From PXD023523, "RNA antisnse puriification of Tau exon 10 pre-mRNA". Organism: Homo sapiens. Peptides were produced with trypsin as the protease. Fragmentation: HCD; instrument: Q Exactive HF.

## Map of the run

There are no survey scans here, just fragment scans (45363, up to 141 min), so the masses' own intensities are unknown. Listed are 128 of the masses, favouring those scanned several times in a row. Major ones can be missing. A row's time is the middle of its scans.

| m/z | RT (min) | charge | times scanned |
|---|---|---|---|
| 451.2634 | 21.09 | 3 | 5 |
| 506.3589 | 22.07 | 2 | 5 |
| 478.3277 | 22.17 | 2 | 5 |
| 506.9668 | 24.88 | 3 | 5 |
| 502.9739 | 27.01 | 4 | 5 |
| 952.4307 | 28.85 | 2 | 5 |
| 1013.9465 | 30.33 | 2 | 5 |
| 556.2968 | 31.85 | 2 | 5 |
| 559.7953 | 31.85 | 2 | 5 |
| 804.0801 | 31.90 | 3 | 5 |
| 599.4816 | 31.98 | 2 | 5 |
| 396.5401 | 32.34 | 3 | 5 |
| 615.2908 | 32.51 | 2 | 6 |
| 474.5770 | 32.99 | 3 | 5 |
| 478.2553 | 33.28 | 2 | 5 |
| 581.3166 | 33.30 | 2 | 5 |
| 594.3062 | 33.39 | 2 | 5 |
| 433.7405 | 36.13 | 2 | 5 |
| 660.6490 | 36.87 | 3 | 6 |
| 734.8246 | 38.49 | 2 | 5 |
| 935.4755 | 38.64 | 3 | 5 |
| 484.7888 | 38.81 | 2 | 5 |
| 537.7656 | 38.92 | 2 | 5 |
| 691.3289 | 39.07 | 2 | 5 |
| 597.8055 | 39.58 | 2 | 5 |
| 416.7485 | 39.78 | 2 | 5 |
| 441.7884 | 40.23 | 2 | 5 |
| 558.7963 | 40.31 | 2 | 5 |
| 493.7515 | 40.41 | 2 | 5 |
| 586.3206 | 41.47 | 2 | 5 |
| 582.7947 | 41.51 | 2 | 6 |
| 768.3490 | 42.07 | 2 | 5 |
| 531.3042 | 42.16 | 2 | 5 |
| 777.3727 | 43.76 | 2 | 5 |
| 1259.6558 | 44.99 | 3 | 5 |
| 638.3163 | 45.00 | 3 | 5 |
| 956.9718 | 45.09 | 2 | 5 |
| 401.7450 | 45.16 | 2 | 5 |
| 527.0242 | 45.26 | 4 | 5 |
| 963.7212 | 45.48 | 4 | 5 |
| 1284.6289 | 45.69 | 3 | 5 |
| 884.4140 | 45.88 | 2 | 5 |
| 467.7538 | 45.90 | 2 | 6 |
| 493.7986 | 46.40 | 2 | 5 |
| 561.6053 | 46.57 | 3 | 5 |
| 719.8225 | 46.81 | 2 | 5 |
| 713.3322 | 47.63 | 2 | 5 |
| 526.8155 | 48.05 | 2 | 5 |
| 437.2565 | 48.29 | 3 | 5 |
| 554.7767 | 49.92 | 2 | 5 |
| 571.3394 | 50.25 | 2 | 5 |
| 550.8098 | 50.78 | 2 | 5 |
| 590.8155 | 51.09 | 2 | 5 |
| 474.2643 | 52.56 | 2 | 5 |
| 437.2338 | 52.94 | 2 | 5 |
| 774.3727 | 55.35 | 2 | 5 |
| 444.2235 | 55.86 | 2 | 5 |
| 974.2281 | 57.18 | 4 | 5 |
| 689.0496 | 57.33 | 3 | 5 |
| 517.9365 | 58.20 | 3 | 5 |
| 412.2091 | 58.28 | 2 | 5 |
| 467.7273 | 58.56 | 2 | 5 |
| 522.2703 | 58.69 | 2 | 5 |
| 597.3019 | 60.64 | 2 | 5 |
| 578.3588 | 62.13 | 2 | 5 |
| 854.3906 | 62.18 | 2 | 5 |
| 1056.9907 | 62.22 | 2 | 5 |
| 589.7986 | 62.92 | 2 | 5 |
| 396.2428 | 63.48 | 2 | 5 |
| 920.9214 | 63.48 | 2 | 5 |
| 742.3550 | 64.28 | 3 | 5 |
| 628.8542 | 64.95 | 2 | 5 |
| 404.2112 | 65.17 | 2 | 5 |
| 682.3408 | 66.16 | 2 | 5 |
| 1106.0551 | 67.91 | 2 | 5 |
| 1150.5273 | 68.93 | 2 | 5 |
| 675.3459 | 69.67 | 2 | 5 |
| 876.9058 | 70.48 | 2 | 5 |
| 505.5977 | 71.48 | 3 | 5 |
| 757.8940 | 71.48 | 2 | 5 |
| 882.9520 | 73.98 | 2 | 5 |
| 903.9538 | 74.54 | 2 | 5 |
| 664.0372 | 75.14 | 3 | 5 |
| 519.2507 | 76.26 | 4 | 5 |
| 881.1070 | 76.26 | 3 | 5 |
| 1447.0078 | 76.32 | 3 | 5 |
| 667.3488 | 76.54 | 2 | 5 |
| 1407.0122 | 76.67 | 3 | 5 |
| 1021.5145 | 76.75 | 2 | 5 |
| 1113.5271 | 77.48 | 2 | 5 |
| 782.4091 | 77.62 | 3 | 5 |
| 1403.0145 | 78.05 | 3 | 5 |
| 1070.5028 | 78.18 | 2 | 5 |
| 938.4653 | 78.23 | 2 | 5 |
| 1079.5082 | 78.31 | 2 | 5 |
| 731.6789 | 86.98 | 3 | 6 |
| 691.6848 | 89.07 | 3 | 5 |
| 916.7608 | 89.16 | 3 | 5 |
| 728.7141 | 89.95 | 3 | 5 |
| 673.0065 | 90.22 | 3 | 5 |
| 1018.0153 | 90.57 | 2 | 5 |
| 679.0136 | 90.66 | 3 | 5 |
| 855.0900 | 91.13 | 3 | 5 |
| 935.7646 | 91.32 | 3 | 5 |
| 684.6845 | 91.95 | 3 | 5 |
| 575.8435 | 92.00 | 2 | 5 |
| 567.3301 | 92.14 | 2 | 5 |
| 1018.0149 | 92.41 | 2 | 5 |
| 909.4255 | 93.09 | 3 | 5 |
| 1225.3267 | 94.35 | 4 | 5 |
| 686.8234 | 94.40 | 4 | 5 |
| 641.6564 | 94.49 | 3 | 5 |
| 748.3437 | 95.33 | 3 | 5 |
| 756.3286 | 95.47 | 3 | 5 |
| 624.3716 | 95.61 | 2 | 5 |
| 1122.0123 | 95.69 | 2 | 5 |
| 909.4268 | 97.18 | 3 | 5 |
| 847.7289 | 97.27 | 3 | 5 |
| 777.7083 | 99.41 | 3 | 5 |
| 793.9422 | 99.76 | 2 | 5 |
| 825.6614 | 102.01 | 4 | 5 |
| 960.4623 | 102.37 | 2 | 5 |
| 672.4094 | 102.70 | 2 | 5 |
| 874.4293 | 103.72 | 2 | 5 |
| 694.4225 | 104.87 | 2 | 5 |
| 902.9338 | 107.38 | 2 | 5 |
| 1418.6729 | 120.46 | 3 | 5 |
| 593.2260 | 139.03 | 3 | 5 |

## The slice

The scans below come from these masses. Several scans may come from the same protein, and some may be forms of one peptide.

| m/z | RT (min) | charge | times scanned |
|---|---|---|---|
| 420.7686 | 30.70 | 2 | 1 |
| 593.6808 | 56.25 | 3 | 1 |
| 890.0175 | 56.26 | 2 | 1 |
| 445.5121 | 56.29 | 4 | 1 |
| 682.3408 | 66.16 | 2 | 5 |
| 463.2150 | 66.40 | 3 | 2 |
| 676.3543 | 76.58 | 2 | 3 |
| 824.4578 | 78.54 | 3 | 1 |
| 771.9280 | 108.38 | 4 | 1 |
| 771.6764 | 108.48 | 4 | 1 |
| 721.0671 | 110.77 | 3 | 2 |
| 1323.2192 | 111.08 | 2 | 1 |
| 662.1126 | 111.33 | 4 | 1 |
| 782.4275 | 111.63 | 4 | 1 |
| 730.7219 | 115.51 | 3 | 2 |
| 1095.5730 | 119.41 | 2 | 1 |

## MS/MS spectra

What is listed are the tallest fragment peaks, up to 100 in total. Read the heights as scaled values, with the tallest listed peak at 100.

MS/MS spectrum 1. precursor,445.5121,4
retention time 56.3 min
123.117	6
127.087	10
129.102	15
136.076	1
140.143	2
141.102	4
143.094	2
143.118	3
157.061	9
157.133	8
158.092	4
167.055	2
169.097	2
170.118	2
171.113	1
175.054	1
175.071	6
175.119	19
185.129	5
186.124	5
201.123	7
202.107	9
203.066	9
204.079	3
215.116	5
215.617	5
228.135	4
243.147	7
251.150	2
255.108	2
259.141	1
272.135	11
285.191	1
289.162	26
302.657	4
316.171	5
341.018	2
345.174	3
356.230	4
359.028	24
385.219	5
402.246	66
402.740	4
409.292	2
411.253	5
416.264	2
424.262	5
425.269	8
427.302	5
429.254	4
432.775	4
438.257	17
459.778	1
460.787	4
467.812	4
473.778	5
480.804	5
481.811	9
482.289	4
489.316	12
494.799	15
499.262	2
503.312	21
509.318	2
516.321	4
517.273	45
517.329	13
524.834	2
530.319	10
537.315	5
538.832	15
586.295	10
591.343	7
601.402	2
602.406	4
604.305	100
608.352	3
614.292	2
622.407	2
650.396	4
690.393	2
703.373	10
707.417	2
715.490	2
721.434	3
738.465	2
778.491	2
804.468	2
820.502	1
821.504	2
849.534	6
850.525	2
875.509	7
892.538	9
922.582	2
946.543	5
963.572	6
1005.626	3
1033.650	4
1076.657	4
Marked peaks:
143.118 → internal AV-CO
157.133 → internal AL-CO
158.092 → y1-NH3
169.097 → b2-NH3
171.113 → internal AV
175.071 → internal SD-CO
175.119 → y1
185.129 → internal AL
186.124 → b2
203.066 → internal SD
228.135 → internal LN
243.147 → internal K(+43.01)A
251.150 → internal LH
259.141 → y4(2+)
272.135 → y2-NH3
285.191 → internal IK(+43.01)
289.162 → y2
302.657 → y5(2+)
356.230 → internal IK(+43.01)A
385.219 → y3-NH3
402.246 → y3
402.740 → b7-NH3(2+)
411.253 → b7(2+)
438.257 → b8-NH3(2+)
494.799 → b9-NH3(2+)
499.262 → y4-H2O
503.312 → b9(2+)
509.318 → a5
517.273 → y4
530.319 → b10-NH3(2+)
537.315 → b5
538.832 → b10(2+)
586.295 → y5-H2O
604.305 → y5
622.407 → a6
650.396 → b6
690.393 → y12(2+)
703.373 → y6
804.468 → b7-NH3
821.504 → b7
875.509 → b8-NH3
892.538 → b8
1005.626 → b9
1076.657 → b10
Candidates: {"GKTLHIK(+43.01)ALAVSDLNR": "90%"}
Source protein: Pyruvate carboxylase, mitochondrial (PC, P11498)

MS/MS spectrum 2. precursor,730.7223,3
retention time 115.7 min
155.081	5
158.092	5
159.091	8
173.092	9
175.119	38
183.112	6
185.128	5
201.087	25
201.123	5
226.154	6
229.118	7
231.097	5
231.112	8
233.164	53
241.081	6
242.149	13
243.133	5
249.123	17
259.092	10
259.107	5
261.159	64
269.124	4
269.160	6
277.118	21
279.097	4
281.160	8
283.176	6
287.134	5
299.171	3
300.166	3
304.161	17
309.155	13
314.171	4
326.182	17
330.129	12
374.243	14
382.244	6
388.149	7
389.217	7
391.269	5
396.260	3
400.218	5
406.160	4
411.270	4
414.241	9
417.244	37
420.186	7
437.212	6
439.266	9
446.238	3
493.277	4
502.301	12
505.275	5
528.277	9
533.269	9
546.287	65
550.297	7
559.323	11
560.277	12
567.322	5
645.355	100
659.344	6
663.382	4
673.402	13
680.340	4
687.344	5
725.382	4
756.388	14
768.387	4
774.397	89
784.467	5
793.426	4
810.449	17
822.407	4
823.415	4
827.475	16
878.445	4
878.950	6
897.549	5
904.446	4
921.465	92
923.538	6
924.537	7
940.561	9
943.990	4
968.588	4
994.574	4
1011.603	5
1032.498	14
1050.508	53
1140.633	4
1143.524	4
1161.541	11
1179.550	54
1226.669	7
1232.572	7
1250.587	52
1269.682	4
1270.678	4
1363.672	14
Marked peaks:
155.081 → internal GP
158.092 → y1-NH3
173.092 → internal AE-CO
175.119 → y1
185.128 → internal IA
201.087 → internal AE
201.123 → internal EV-CO
229.118 → internal EV
231.097 → internal EE-CO
233.164 → a2
241.081 → internal EE-H2O
242.149 → internal LQ
243.133 → internal EL
249.123 → internal EF-CO
259.092 → internal EE
259.107 → internal EF-H2O
261.159 → b2
269.160 → internal PK(+43.01)
277.118 → internal EF
287.134 → y2-NH3
299.171 → internal LQG
304.161 → y2
314.171 → internal IAE
326.182 → internal GPK(+43.01)
330.129 → internal AEE
374.243 → b3
382.244 → internal PK(+43.01)I
388.149 → internal EEF-H2O
389.217 → internal FLQ
400.218 → y3-NH3
406.160 → internal EEF
414.241 → b7(2+)
417.244 → y3
439.266 → internal GPK(+43.01)I
446.238 → internal FLQG
502.301 → b4
528.277 → y4-H2O
546.287 → y4
559.323 → b5
645.355 → y5
756.388 → y6-H2O
774.397 → y6
810.449 → b7-NH3
827.475 → b7
878.445 → b15-H2O(2+)
878.950 → b15-H2O(2+) iso1
904.446 → y7-NH3
921.465 → y7
923.538 → b8-NH3
924.537 → b8-NH3 iso1
940.561 → b8
943.990 → b16(2+)
994.574 → b9-NH3
1011.603 → b9
1032.498 → y8-H2O
1050.508 → y8
1140.633 → b10
1161.541 → y9-H2O
1179.550 → y9
1232.572 → y10-H2O
1250.587 → y10
1269.682 → b11
1270.678 → b11 iso1
1363.672 → y11
Candidates: {"LFLQGPK(+43.01)IAEEFEVELER": "90%"}
Source protein: Pyruvate carboxylase, mitochondrial (PC, P11498)

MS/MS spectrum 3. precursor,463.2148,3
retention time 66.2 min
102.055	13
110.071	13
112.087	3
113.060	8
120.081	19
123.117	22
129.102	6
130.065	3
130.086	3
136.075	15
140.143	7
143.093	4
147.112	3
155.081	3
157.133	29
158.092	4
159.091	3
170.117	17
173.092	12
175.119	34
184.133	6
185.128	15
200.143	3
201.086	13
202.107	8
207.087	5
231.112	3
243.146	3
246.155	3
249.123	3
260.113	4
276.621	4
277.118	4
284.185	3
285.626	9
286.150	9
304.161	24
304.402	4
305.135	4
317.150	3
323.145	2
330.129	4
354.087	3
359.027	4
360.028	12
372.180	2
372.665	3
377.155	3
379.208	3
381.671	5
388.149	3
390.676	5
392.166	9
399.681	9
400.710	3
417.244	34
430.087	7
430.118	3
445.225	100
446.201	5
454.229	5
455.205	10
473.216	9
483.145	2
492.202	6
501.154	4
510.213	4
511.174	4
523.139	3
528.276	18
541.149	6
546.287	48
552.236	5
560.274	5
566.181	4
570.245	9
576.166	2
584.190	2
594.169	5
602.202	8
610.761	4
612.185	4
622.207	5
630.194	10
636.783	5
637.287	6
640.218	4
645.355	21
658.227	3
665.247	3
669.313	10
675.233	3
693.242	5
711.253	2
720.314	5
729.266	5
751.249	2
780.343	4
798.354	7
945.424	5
Against scan 2, this peptide measures about 802.52 Da lighter. Shared peaks include scan 2's y1, y2 and y3.
Marked peaks:
102.055 → E immonium
112.087 → R-NH3 immonium
120.081 → F immonium
157.133 → a2
158.092 → y1-NH3
175.119 → y1
185.128 → b2
276.621 → y4-H2O(2+)
285.626 → y4(2+)
286.150 → y2-H2O
304.161 → y2
330.129 → internal AEE
390.676 → y6-H2O(2+)
399.681 → y6(2+)
417.244 → y3
473.216 → y7(2+)
552.236 → y4-H2O
570.245 → y4
669.313 → y5
780.343 → y6-H2O
798.354 → y6
945.424 → y7
Candidates: {"IAEEFEVELER, carrying an aluminium ion in place of three protons (+23.958 Da) at an undetermined site": "90%"}
Source protein: Pyruvate carboxylase, mitochondrial (PC, P11498)

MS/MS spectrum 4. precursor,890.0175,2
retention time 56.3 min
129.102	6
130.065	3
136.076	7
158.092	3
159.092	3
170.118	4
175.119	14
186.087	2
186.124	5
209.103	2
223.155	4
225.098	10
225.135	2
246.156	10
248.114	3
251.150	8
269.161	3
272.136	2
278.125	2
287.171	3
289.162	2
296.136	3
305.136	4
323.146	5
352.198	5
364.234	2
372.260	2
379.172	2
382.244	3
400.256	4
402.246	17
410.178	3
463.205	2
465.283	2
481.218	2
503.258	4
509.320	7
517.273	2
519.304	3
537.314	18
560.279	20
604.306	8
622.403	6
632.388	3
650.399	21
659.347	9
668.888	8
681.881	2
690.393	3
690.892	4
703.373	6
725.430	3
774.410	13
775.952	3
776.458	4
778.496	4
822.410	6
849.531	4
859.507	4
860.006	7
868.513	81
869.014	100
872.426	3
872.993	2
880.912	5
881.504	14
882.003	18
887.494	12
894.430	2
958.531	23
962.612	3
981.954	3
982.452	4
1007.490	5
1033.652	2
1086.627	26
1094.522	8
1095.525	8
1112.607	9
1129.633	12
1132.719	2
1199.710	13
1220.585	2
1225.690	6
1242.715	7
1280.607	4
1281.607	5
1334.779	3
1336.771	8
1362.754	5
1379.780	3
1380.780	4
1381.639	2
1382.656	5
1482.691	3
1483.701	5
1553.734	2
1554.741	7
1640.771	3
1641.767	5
Same neutral mass as scan 1, at another charge and at about the same time. Shared peaks include scan 1's b6, y1, y2, y3, y4, y5, y6 and y12(2+).
Marked peaks:
158.092 → y1-NH3
175.119 → y1
186.124 → b2
269.161 → b3-H2O
272.136 → y2-NH3
287.171 → b3
289.162 → y2
352.198 → internal TLH
364.234 → internal LHI
372.260 → a4
382.244 → b4-H2O
400.256 → b4
402.246 → y3
465.283 → internal TLHI
509.320 → a5
517.273 → y4
519.304 → b5-H2O
537.314 → b5
604.306 → y5
622.403 → a6
632.388 → b6-H2O
650.399 → b6
681.881 → y12-NH3(2+)
690.393 → y12(2+)
690.892 → y12(2+) iso1
703.373 → y6
774.410 → y7
881.504 → p-NH3(2+)
882.003 → p-NH3(2+) iso1
887.494 → y8
958.531 → y9
1112.607 → y10-NH3
1129.633 → y10
1225.690 → y11-NH3
1242.715 → y11
1362.754 → y12-NH3
1379.780 → y12
1380.780 → y12 iso1
Candidates: {"GKTLHIK(+43.01)ALAVSDLNR": "90%"}
Source protein: Pyruvate carboxylase, mitochondrial (PC, P11498)

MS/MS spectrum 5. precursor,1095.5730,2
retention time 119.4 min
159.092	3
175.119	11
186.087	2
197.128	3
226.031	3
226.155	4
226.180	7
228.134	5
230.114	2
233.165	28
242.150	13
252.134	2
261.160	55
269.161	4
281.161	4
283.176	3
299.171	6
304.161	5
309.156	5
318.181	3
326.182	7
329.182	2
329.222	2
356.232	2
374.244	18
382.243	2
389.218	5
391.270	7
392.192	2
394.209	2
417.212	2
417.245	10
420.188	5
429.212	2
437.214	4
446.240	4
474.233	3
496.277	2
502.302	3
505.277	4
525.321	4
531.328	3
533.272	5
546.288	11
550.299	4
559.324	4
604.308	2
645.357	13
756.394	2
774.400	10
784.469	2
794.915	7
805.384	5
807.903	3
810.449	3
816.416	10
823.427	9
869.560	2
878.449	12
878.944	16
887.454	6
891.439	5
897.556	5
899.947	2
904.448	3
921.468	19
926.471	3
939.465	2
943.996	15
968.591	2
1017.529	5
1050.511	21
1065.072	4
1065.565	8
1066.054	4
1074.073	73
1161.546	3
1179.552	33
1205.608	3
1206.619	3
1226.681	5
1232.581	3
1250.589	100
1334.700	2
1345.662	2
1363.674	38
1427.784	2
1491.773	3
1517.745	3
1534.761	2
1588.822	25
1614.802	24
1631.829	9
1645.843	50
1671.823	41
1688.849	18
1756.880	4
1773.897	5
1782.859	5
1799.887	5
Same neutral mass as scan 2, in a different charge state, but 4 min later. Shared peaks include scan 2's y4, y5, y6, y7, y8, y9, y10 and y11.
Marked peaks:
175.119 → y1
186.087 → internal QG
233.165 → a2
242.150 → internal LQ
261.160 → b2
269.161 → internal PK(+43.01)
299.171 → internal LQG
304.161 → y2
326.182 → internal GPK(+43.01)
356.232 → b3-H2O
374.244 → b3
382.243 → internal PK(+43.01)I
389.218 → internal FLQ
417.245 → y3
446.240 → internal FLQG
502.302 → b4
531.328 → a5
546.288 → y4
559.324 → b5
645.357 → y5
756.394 → y6-H2O
774.400 → y6
807.903 → y13-NH3(2+)
810.449 → b7-NH3
816.416 → y13(2+)
878.449 → b15-H2O(2+)
878.944 → b15-NH3(2+)
887.454 → b15(2+)
899.947 → y15-H2O(2+)
904.448 → y7-NH3
921.468 → y7
943.996 → b16(2+)
1050.511 → y8
1161.546 → y9-H2O
1179.552 → y9
1232.581 → y10-H2O
1250.589 → y10
1345.662 → y11-H2O
1363.674 → y11
1517.745 → y12-NH3
1534.761 → y12
1614.802 → y13-NH3
1631.829 → y13
1671.823 → y14-NH3
1688.849 → y14
1756.880 → b15-NH3
1773.897 → b15
1799.887 → y15-NH3
Candidates: {"LFLQGPK(+43.01)IAEEFEVELER": "90%"}
Source protein: Pyruvate carboxylase, mitochondrial (PC, P11498)

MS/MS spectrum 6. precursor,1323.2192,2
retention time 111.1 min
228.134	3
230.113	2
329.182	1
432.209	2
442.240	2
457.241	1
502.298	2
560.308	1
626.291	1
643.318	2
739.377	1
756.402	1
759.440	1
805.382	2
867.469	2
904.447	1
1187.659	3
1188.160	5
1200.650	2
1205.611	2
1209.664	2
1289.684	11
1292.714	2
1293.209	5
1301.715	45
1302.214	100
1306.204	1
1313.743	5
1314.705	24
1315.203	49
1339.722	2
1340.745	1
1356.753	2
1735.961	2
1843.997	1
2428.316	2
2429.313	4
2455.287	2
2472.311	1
Marked peaks:
442.240 → b4
502.298 → y4
867.469 → b9
1200.650 → y22-NH3(2+)
1289.684 → b13
1314.705 → p-NH3(2+)
1315.203 → p-NH3(2+) iso1
1339.722 → y11-NH3
1356.753 → y11
1843.997 → b18
Candidates: {"VEGRPGASLPPLDLQALEK(+43.01)ELVDR": "35%"}
Source protein: Pyruvate carboxylase, mitochondrial (PC, P11498), if the peptide is right

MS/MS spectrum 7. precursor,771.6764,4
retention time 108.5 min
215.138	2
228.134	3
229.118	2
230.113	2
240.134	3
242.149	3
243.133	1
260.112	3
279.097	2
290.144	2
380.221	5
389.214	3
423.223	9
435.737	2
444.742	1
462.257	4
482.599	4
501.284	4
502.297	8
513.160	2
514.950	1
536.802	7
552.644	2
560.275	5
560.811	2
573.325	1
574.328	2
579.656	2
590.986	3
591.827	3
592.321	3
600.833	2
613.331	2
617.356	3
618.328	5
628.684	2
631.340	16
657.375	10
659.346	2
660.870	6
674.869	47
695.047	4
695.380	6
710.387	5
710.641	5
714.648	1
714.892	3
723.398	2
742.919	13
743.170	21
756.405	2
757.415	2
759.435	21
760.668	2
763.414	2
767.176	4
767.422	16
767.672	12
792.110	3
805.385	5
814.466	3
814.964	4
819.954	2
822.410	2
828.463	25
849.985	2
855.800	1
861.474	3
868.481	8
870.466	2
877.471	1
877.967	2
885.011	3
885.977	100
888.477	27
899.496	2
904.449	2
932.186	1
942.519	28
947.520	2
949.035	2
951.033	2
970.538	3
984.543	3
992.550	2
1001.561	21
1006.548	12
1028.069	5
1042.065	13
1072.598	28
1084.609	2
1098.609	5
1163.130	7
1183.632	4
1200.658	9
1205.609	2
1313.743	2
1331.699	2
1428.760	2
Marked peaks:
215.138 → internal LE-CO
229.118 → b2
242.149 → internal LQ
243.133 → internal LE
290.144 → y2
380.221 → y6(2+)
389.214 → y3
423.223 → internal PPLD
435.737 → y7-H2O(2+)
444.742 → y7(2+)
462.257 → b8(2+)
482.599 → b14(3+)
501.284 → y8(2+)
502.297 → y4
514.950 → b15(3+)
536.802 → y9(2+)
552.644 → b16(3+)
590.986 → b17(3+)
591.827 → y10-H2O(2+)
592.321 → y10-NH3(2+)
600.833 → y10(2+)
613.331 → y5-H2O
618.328 → b12(2+)
628.684 → b18(3+)
631.340 → y5
657.375 → y11(2+)
674.869 → b13(2+)
695.047 → b20(3+)
695.380 → b20(3+) iso1
710.387 → b6
714.648 → y26(4+)
714.892 → y12(2+)
723.398 → b14(2+)
742.919 → y27(4+)
743.170 → y27(4+) iso1
759.435 → y6
763.414 → b15-NH3(2+)
767.176 → p-H2O(4+)
767.422 → p-NH3(4+)
767.672 → p-NH3(4+) iso1
792.110 → y22(3+)
819.954 → y14(2+)
828.463 → b16(2+)
861.474 → b24(3+)
868.481 → y15(2+)
870.466 → y7-H2O
877.471 → b17-NH3(2+)
877.967 → b17-NH3(2+) iso1
885.977 → b17(2+)
888.477 → y7
932.186 → b26(3+)
942.519 → b18(2+)
984.543 → y8-NH3
1001.561 → y8
1006.548 → b19(2+)
1042.065 → b20(2+)
1072.598 → y9
1098.609 → b21(2+)
1163.130 → b22(2+)
1183.632 → y10-NH3
1200.658 → y10
1313.743 → y11
1331.699 → b13-NH3
1428.760 → y12
Candidates: {"DLPRVEGRPGASLPPLDLQALEKELVDR": "99%"}
Source protein: Pyruvate carboxylase, mitochondrial (PC, P11498)

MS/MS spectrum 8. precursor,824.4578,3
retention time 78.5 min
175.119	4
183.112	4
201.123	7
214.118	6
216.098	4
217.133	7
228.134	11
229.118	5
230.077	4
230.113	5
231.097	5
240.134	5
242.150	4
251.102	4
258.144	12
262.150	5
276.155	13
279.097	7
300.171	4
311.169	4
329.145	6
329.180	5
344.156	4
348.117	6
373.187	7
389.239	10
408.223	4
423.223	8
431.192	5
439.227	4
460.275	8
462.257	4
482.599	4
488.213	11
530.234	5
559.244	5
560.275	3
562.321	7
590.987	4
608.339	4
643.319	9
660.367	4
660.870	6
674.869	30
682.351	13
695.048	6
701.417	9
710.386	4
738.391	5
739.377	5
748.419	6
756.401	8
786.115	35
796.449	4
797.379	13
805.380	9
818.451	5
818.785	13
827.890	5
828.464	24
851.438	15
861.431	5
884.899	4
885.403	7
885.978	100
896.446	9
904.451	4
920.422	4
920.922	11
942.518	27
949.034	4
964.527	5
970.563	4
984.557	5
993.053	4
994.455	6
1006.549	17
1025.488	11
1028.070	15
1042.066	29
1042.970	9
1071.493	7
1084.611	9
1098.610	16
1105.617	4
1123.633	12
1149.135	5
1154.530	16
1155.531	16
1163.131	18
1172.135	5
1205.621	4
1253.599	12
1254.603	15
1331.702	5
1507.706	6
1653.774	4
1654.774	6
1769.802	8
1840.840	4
Against scan 7, this peptide measures about 612.32 Da lighter. The peaks in common include scan 7's b13(2+), b16(2+), b17(2+), b18(2+), b19(2+), b20(2+), b21(2+) and b22(2+). Shifted by that mass, divided by the ion's charge: that scan's y7 to 276.155 (y2 here), y8 to 389.239 (y3 here), y9 to 460.275 (y4 here), y11 to 701.417 (y6 here), y15(2+) to 562.321 (y10(2+) here).
Marked peaks:
201.123 → a2
216.098 → internal GAS
229.118 → b2
242.150 → internal LQ
258.144 → y2-H2O
276.155 → y2
329.180 → internal GASL
389.239 → y3
423.223 → internal PPLD
460.275 → y4
462.257 → b8(2+)
562.321 → y10(2+)
674.869 → b13(2+)
701.417 → y6
710.386 → b6
748.419 → y21(3+)
786.115 → y22(3+)
818.451 → p-H2O(3+)
818.785 → p-NH3(3+)
828.464 → b16(2+)
885.978 → b17(2+)
942.518 → b18(2+)
1006.549 → b19(2+)
1042.066 → b20(2+)
1098.610 → b21(2+)
1105.617 → y10-H2O
1123.633 → y10
1163.131 → b22(2+)
1331.702 → b13-NH3
Candidates: {"DLPRVEGRPGASLPPLDLQALEK": "99%"}
Source protein: Pyruvate carboxylase, mitochondrial (PC, P11498)

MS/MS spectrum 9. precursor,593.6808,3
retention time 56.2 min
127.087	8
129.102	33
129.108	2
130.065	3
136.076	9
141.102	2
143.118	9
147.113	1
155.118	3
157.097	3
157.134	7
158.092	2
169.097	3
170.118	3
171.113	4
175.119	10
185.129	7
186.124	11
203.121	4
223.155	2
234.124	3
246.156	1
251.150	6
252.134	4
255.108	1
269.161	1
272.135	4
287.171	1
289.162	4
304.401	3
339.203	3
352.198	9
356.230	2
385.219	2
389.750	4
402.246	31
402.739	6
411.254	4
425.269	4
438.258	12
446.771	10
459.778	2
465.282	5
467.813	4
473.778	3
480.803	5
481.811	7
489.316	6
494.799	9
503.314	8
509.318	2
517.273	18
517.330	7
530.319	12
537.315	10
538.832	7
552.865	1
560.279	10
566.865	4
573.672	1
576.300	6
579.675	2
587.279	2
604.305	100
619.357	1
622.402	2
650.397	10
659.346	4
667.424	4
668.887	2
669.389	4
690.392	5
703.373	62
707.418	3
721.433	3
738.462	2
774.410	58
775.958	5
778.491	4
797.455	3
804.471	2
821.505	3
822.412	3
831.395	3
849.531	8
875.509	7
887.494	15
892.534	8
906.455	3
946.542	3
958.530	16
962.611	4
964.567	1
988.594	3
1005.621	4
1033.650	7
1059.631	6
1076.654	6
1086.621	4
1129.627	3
The same neutral mass as scan 4, in a different charge state and at about the same time. The peaks in common include scan 4's y4, y5, y6, y7, y8, y9, y10 and y12(2+).
Marked peaks:
143.118 → internal AV-CO
157.134 → internal AL-CO
158.092 → y1-NH3
169.097 → b2-NH3
171.113 → internal AV
175.119 → y1
185.129 → internal AL
186.124 → b2
223.155 → internal LH-CO
251.150 → internal LH
269.161 → b5(2+)
272.135 → y2-NH3
287.171 → b3
289.162 → y2
352.198 → internal TLH
356.230 → internal IK(+43.01)A
385.219 → y3-NH3
402.246 → y3
402.739 → b7-NH3(2+)
411.254 → b7(2+)
438.258 → b8-NH3(2+)
446.771 → b8(2+)
465.282 → internal TLHI
494.799 → b9-NH3(2+)
503.314 → b9(2+)
509.318 → a5
517.273 → y4
530.319 → b10-NH3(2+)
537.315 → b5
538.832 → b10(2+)
587.279 → y5-NH3
604.305 → y5
622.402 → a6
650.397 → b6
690.392 → y12(2+)
703.373 → y6
774.410 → y7
797.455 → y14(2+)
804.471 → b7-NH3
821.505 → b7
875.509 → b8-NH3
887.494 → y8
892.534 → b8
958.530 → y9
988.594 → b9-NH3
1005.621 → b9
1059.631 → b10-NH3
1076.654 → b10
1129.627 → y10
Candidates: {"GKTLHIK(+43.01)ALAVSDLNR": "90%"}
Source protein: Pyruvate carboxylase, mitochondrial (PC, P11498)

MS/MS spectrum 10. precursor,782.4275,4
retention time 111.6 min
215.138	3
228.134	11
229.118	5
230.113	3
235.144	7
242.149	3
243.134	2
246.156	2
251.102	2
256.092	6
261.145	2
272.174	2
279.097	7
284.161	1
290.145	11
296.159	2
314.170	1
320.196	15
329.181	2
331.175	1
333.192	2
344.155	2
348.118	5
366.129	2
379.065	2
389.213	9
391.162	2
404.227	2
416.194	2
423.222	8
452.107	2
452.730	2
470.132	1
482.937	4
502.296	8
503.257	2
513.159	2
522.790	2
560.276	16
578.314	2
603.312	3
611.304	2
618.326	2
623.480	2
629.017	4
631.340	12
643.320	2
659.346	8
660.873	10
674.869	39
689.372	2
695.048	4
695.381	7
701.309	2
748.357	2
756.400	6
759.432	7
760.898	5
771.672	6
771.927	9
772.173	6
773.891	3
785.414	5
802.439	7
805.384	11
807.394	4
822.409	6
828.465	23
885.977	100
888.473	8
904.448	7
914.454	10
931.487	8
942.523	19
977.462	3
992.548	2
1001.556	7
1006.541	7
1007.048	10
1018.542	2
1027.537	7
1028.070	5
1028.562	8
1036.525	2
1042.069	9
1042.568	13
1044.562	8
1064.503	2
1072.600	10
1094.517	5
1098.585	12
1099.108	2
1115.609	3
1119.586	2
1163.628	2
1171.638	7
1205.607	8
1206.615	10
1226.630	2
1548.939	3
Relative to scan 7, this peptide measures about 43.00 Da heavier. The peaks in common include that scan's b18(2+), b19(2+), b20(2+), b20(3+), y2, y3, y4 and y5. Shifted by that mass, divided by the ion's charge: scan 7's y6 to 802.439, y7 to 931.487, y8 to 1044.562, y8(2+) to 522.790, y9 to 1115.609.
Marked peaks:
215.138 → internal LE-CO
229.118 → b2
242.149 → internal LQ
243.134 → internal LE
290.145 → y2
296.159 → internal ALE-H2O
314.170 → internal ALE
329.181 → internal GASL
389.213 → y3
423.222 → internal PPLD
502.296 → y4
522.790 → y8(2+)
618.326 → b12(2+)
631.340 → y5
674.869 → b13(2+)
695.048 → b20(3+)
695.381 → b20(3+) iso1
771.927 → b15(2+)
785.414 → y6-NH3
802.439 → y6
828.465 → b16(2+)
885.977 → b17(2+)
914.454 → y7-NH3
931.487 → y7
942.523 → b18(2+)
1006.541 → b19(2+)
1007.048 → b19(2+) iso1
1027.537 → y8-NH3
1042.069 → b20(2+)
1042.568 → b20(2+) iso1
1044.562 → y8
1098.585 → y9-NH3
1115.609 → y9
1171.638 → y21-H2O(2+)
1226.630 → y10-NH3
Candidates: {"DLPRVEGRPGASLPPLDLQALEK(+43.01)ELVDR": "90%"}
Source protein: Pyruvate carboxylase, mitochondrial (PC, P11498)

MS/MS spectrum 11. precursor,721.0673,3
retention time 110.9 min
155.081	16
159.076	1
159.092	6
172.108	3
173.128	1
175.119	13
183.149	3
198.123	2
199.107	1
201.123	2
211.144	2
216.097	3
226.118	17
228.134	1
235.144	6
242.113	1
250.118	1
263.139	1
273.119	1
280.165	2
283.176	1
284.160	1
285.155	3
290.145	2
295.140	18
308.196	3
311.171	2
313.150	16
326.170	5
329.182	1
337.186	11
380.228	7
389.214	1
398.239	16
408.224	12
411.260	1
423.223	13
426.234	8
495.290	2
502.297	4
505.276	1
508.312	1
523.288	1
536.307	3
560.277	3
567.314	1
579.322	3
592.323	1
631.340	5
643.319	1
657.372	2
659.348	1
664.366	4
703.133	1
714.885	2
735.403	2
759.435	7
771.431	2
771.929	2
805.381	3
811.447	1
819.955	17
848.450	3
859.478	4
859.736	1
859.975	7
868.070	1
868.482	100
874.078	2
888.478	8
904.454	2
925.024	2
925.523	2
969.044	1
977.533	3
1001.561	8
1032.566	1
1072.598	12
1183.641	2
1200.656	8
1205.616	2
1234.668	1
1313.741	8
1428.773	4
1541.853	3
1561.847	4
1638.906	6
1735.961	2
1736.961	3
Relative to scan 7, the neutral mass is about 922.50 Da lighter. The peaks in common include scan 7's y9, y10, y11, y11(2+), y12, y12(2+), y14(2+) and y15(2+).
Marked peaks:
155.081 → b2
159.076 → internal AS
173.128 → internal SL-CO
175.119 → y1
183.149 → internal LP-CO
198.123 → a3
201.123 → internal SL
211.144 → internal LP
216.097 → internal GAS
226.118 → b3
273.119 → y2-NH3
285.155 → a4
290.145 → y2
295.140 → b4-H2O
308.196 → internal LPP
313.150 → b4
326.170 → internal PLD
329.182 → internal GASL
389.214 → y3
398.239 → a5
408.224 → b5-H2O
423.223 → internal PPLD
426.234 → b5
495.290 → a6
502.297 → y4
505.276 → b6-H2O
523.288 → b6
536.307 → internal PPLDL
567.314 → internal PLDLQ
592.323 → y10-NH3(2+)
631.340 → y5
657.372 → y11(2+)
664.366 → internal PPLDLQ
714.885 → y12(2+)
759.435 → y6
771.431 → y13(2+)
771.929 → y13(2+) iso1
811.447 → y14-NH3(2+)
819.955 → y14(2+)
848.450 → b9
859.478 → y15-H2O(2+)
859.975 → y15-NH3(2+)
868.482 → y15(2+)
888.478 → y7
925.024 → y16(2+)
925.523 → y16(2+) iso1
1001.561 → y8
1032.566 → y19(2+)
1072.598 → y9
1183.641 → y10-NH3
1200.656 → y10
1313.741 → y11
1428.773 → y12
1541.853 → y13
1638.906 → y14
1735.961 → y15
1736.961 → y15 iso1
Candidates: {"PGASLPPLDLQALEKELVDR": "99%"}
Source protein: Pyruvate carboxylase, mitochondrial (PC, P11498)

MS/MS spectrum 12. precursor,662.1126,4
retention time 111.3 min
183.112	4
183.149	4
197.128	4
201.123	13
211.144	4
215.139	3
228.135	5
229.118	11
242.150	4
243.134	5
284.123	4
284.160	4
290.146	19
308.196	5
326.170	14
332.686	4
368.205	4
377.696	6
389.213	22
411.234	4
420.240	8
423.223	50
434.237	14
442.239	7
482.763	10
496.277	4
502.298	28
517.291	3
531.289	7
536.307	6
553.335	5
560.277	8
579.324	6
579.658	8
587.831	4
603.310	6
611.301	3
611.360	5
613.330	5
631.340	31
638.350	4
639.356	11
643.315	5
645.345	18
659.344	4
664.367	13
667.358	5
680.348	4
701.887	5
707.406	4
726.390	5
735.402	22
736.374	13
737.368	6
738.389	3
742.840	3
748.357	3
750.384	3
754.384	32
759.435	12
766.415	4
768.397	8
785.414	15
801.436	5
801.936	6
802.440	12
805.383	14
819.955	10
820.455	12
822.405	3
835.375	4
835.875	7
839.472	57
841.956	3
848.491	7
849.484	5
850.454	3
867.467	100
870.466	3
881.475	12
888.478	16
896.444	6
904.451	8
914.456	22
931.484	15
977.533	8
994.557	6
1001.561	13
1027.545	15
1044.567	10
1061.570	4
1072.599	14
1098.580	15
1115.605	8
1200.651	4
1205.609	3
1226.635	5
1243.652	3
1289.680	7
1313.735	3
Against scan 10, this peptide measures about 481.26 Da lighter. Recurring here: scan 10's y2, y3, y4, y5, y6, y7, y8 and y9. Moved by the same mass, divided by the ion's charge: scan 10's b12(2+) to 377.696 (b8(2+) here), b13(2+) to 434.237 (b9(2+) here), b15(2+) to 531.289 (b11(2+) here), b16(2+) to 587.831 (b12(2+) here), b17(2+) to 645.345 (b13(2+) here).
Marked peaks:
183.149 → internal LP-CO
201.123 → a2
211.144 → internal LP
215.139 → internal LE-CO
229.118 → b2
242.150 → internal LQ
243.134 → internal LE
290.146 → y2
308.196 → internal LPP
326.170 → internal PLD
368.205 → internal GRPG
377.696 → b8(2+)
389.213 → y3
423.223 → internal PPLD
434.237 → b9(2+)
442.239 → b4
482.763 → b10(2+)
502.298 → y4
531.289 → b11(2+)
536.307 → internal PPLDL
579.324 → b12-NH3(2+)
587.831 → b12(2+)
613.330 → y5-H2O
631.340 → y5
638.350 → internal PLDLQA
639.356 → a7
645.345 → b13(2+)
664.367 → internal PPLDLQ
667.358 → b7
701.887 → b14(2+)
726.390 → a8
735.402 → y20(3+)
736.374 → b8-H2O
754.384 → b8
785.414 → y6-NH3
801.436 → b16(2+)
801.936 → b16(2+) iso1
802.440 → y6
839.472 → a9
867.467 → b9
881.475 → y15-NH3(2+)
914.456 → y7-NH3
931.484 → y7
1027.545 → y8-NH3
1044.567 → y8
1061.570 → b11
1098.580 → y9-NH3
1115.605 → y9
1200.651 → y22-NH3(2+)
1226.635 → y10-NH3
1243.652 → y10
1289.680 → b13
Candidates: {"VEGRPGASLPPLDLQALEK(+43.01)ELVDR": "90%"}
Source protein: Pyruvate carboxylase, mitochondrial (PC, P11498)

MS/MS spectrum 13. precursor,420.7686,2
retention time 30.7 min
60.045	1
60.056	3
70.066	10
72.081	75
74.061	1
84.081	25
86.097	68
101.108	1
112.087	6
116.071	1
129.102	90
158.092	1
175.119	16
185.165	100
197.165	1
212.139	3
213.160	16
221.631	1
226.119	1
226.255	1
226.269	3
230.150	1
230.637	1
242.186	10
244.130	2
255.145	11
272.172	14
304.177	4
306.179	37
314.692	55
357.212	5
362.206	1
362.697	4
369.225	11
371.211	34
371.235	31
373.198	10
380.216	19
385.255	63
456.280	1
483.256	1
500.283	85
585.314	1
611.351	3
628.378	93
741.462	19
Marked peaks:
70.066 → P immonium
72.081 → V immonium
84.081 → K-NH3 immonium
86.097 → L/I immonium
101.108 → K immonium
112.087 → R-NH3 immonium
158.092 → y1-NH3
175.119 → y1
185.165 → a2
213.160 → b2
242.186 → internal LK
244.130 → internal KD
255.145 → y2-NH3
272.172 → y2
306.179 → y5-NH3(2+)
314.692 → y5(2+)
357.212 → internal LKD
371.235 → y6(2+)
385.255 → y3
456.280 → b4
483.256 → y4-NH3
500.283 → y4
611.351 → y5-NH3
628.378 → y5
741.462 → y6
Candidates: {"VLKDLPR": "99%"}
Source protein: Pyruvate carboxylase, mitochondrial (PC, P11498)

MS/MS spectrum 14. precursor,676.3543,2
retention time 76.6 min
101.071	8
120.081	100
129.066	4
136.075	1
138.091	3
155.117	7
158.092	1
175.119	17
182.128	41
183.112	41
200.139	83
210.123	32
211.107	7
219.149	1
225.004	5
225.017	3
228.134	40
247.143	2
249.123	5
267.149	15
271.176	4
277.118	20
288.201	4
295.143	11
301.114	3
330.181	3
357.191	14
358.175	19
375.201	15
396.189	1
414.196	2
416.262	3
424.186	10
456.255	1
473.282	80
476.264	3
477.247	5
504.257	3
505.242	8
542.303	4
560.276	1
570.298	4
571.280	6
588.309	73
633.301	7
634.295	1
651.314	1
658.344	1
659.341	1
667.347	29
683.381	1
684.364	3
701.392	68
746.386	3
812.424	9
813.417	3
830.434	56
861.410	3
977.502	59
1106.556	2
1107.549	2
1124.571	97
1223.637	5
Marked peaks:
101.071 → a1
120.081 → F immonium
158.092 → y1-NH3
175.119 → y1
200.139 → a2
210.123 → b2-H2O
211.107 → b2-NH3
219.149 → internal VF-CO
228.134 → b2
247.143 → internal VF
249.123 → internal FE-CO
267.149 → internal FF-CO
271.176 → y2-NH3
277.118 → internal FE
288.201 → y2
295.143 → internal FF
301.114 → internal N(+0.98)GQ
357.191 → b3-H2O
358.175 → b3-NH3
375.201 → b3
414.196 → internal LN(+0.98)GQ
416.262 → y3
424.186 → internal FFE
456.255 → y4-NH3
473.282 → y4
504.257 → b4-H2O
505.242 → b4-NH3
571.280 → y5-NH3
588.309 → y5
633.301 → b5-H2O
651.314 → b5
667.347 → p-H2O(2+)
684.364 → y6-NH3
701.392 → y6
746.386 → b6-H2O
812.424 → y7-H2O
830.434 → y7
861.410 → b7-H2O
977.502 → y8
1106.556 → y9-H2O
1107.549 → y9-NH3
1124.571 → y9
1223.637 → y10
Candidates: {"QVFFELN(+0.98)GQLR": "99%"}
Source protein: Pyruvate carboxylase, mitochondrial (PC, P11498)

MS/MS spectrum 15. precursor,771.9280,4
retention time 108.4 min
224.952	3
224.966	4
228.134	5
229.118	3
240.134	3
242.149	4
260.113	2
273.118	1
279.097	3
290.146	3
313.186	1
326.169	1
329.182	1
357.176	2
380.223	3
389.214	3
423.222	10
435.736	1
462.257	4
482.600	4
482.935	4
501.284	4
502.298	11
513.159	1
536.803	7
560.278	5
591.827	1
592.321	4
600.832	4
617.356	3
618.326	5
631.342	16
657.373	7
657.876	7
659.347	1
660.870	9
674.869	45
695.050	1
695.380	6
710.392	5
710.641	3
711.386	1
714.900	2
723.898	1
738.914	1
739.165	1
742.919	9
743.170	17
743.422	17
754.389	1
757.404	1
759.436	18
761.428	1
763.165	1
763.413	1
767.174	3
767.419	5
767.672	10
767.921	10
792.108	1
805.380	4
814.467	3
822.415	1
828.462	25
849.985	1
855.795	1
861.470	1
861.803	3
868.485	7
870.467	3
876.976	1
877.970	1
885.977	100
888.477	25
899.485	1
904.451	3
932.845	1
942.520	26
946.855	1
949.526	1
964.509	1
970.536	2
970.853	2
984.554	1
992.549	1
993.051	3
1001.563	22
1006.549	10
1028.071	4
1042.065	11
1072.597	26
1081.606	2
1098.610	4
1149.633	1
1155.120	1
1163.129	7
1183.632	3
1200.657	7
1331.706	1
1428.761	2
Marked peaks:
229.118 → b2
242.149 → internal LQ
273.118 → y2-NH3
290.146 → y2
313.186 → internal LQA
326.169 → b3
329.182 → internal GASL
357.176 → internal DLQ
380.223 → y6(2+)
389.214 → y3
423.222 → internal PPLD
435.736 → y7-H2O(2+)
462.257 → b8(2+)
482.600 → b14(3+)
482.935 → b14(3+) iso1
501.284 → y8(2+)
502.298 → y4
536.803 → y9(2+)
591.827 → y10-H2O(2+)
592.321 → y10-NH3(2+)
600.832 → y10(2+)
618.326 → b12(2+)
631.342 → y5
657.373 → y11(2+)
657.876 → y11(2+) iso1
674.869 → b13(2+)
695.050 → b20(3+)
695.380 → b20(3+) iso1
742.919 → y27(4+)
743.170 → y27(4+) iso1
743.422 → y27(4+) iso2
759.436 → y6
763.413 → b15-NH3(2+)
767.174 → p-H2O(4+)
767.419 → p-H2O(4+) iso1
767.672 → p-H2O(4+) iso2
767.921 → p-H2O(4+) iso3
792.108 → y22(3+)
828.462 → b16(2+)
861.470 → b24(3+)
861.803 → b24(3+) iso1
868.485 → y15(2+)
870.467 → y7-H2O
876.976 → b17-H2O(2+)
885.977 → b17(2+)
888.477 → y7
942.520 → b18(2+)
970.536 → b27(3+)
1001.563 → y8
1006.549 → b19(2+)
1042.065 → b20(2+)
1072.597 → y9
1098.610 → b21(2+)
1163.129 → b22(2+)
1183.632 → y10-NH3
1200.657 → y10
1331.706 → b13-NH3
1428.761 → y12
Candidates: {"DLPRVEGRPGASLPPLDLQALEKELVDR at M+1": "99%"}
Source protein: Pyruvate carboxylase, mitochondrial (PC, P11498)

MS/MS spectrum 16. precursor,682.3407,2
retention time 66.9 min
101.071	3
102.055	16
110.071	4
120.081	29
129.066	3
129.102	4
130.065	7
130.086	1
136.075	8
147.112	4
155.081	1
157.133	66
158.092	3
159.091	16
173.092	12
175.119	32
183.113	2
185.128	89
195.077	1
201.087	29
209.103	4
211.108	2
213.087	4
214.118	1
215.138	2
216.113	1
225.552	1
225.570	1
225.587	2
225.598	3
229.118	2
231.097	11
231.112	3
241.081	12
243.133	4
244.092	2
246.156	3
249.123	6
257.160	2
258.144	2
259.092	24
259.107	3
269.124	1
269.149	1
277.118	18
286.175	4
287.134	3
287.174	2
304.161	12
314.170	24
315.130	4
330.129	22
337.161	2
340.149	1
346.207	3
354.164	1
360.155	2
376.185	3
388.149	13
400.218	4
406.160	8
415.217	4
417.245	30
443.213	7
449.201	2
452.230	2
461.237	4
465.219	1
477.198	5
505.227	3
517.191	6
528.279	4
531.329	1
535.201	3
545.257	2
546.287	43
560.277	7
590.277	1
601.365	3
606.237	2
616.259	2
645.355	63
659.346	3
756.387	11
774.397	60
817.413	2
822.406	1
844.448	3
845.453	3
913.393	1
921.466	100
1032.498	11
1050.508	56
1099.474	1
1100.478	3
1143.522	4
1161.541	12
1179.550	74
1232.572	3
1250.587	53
Compared with scan 3, this peptide measures about 23.96 Da lighter. Recurring here: that scan's b2, y1, y2 and y3. Moved by the same mass, divided by the ion's charge: scan 3's y4 to 546.287, y5 to 645.355, y6 to 774.397, y7 to 921.466, y7(2+) to 461.237.
Marked peaks:
102.055 → E immonium
120.081 → F immonium
157.133 → a2
158.092 → y1-NH3
173.092 → internal AE-CO
175.119 → y1
185.128 → b2
201.087 → internal AE
211.108 → internal EV-H2O
215.138 → internal EL-CO
229.118 → internal EV
231.097 → internal EE-CO
241.081 → internal EE-H2O
243.133 → internal EL
249.123 → internal EF-CO
259.092 → internal EE
259.107 → internal EF-H2O
277.118 → internal EF
286.175 → a3
287.134 → y2-NH3
304.161 → y2
314.170 → b3
330.129 → internal AEE
376.185 → internal FEV
388.149 → internal EEF-H2O
400.218 → y3-NH3
406.160 → internal EEF
415.217 → a4
417.245 → y3
443.213 → b4
452.230 → y7-H2O(2+)
461.237 → y7(2+)
477.198 → internal AEEF
505.227 → internal EFEV
528.279 → y4-H2O
535.201 → internal EEFE
546.287 → y4
590.277 → b5
645.355 → y5
756.387 → y6-H2O
774.397 → y6
921.466 → y7
1032.498 → y8-H2O
1050.508 → y8
1161.541 → y9-H2O
1179.550 → y9
1232.572 → y10-H2O
1250.587 → y10
Candidates: {"IAEEFEVELER": "99%"}
Source protein: Pyruvate carboxylase, mitochondrial (PC, P11498)

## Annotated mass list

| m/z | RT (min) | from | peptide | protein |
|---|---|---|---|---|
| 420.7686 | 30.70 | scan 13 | VLKDLPR | PC |
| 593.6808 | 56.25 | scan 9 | GKTLHIK(+43.01)ALAVSDLNR | PC |
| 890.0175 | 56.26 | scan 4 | GKTLHIK(+43.01)ALAVSDLNR | PC |
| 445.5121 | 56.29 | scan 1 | GKTLHIK(+43.01)ALAVSDLNR | PC |
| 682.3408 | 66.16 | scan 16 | IAEEFEVELER | PC |
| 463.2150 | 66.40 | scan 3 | IAEEFEVELER + an aluminium ion in place of three protons (+23.958 Da) (site open) | PC |
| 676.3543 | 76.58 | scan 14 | QVFFELN(+0.98)GQLR | PC |
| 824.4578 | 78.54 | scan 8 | DLPRVEGRPGASLPPLDLQALEK | PC |
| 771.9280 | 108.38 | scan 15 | DLPRVEGRPGASLPPLDLQALEKELVDR at M+1 | PC |
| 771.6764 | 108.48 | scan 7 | DLPRVEGRPGASLPPLDLQALEKELVDR | PC |
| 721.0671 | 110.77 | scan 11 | PGASLPPLDLQALEKELVDR | PC |
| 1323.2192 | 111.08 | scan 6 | VEGRPGASLPPLDLQALEK(+43.01)ELVDR (only a guess) | PC, if the peptide is right |
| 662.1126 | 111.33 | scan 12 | VEGRPGASLPPLDLQALEK(+43.01)ELVDR | PC |
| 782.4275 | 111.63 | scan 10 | DLPRVEGRPGASLPPLDLQALEK(+43.01)ELVDR | PC |
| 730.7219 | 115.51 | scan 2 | LFLQGPK(+43.01)IAEEFEVELER | PC |
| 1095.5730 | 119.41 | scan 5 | LFLQGPK(+43.01)IAEEFEVELER | PC |

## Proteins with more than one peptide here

- Scans 1, 2, 3, 4, 5, 7, 8, 9, 10, 11, 12, 13, 14, 15 and 16: 9 peptides of Pyruvate carboxylase, mitochondrial (PC, P11498). These scans cover residues 967-997, 1037-1070 and 1075-1085 of its 1178 residues. Scan 6 may belong here too.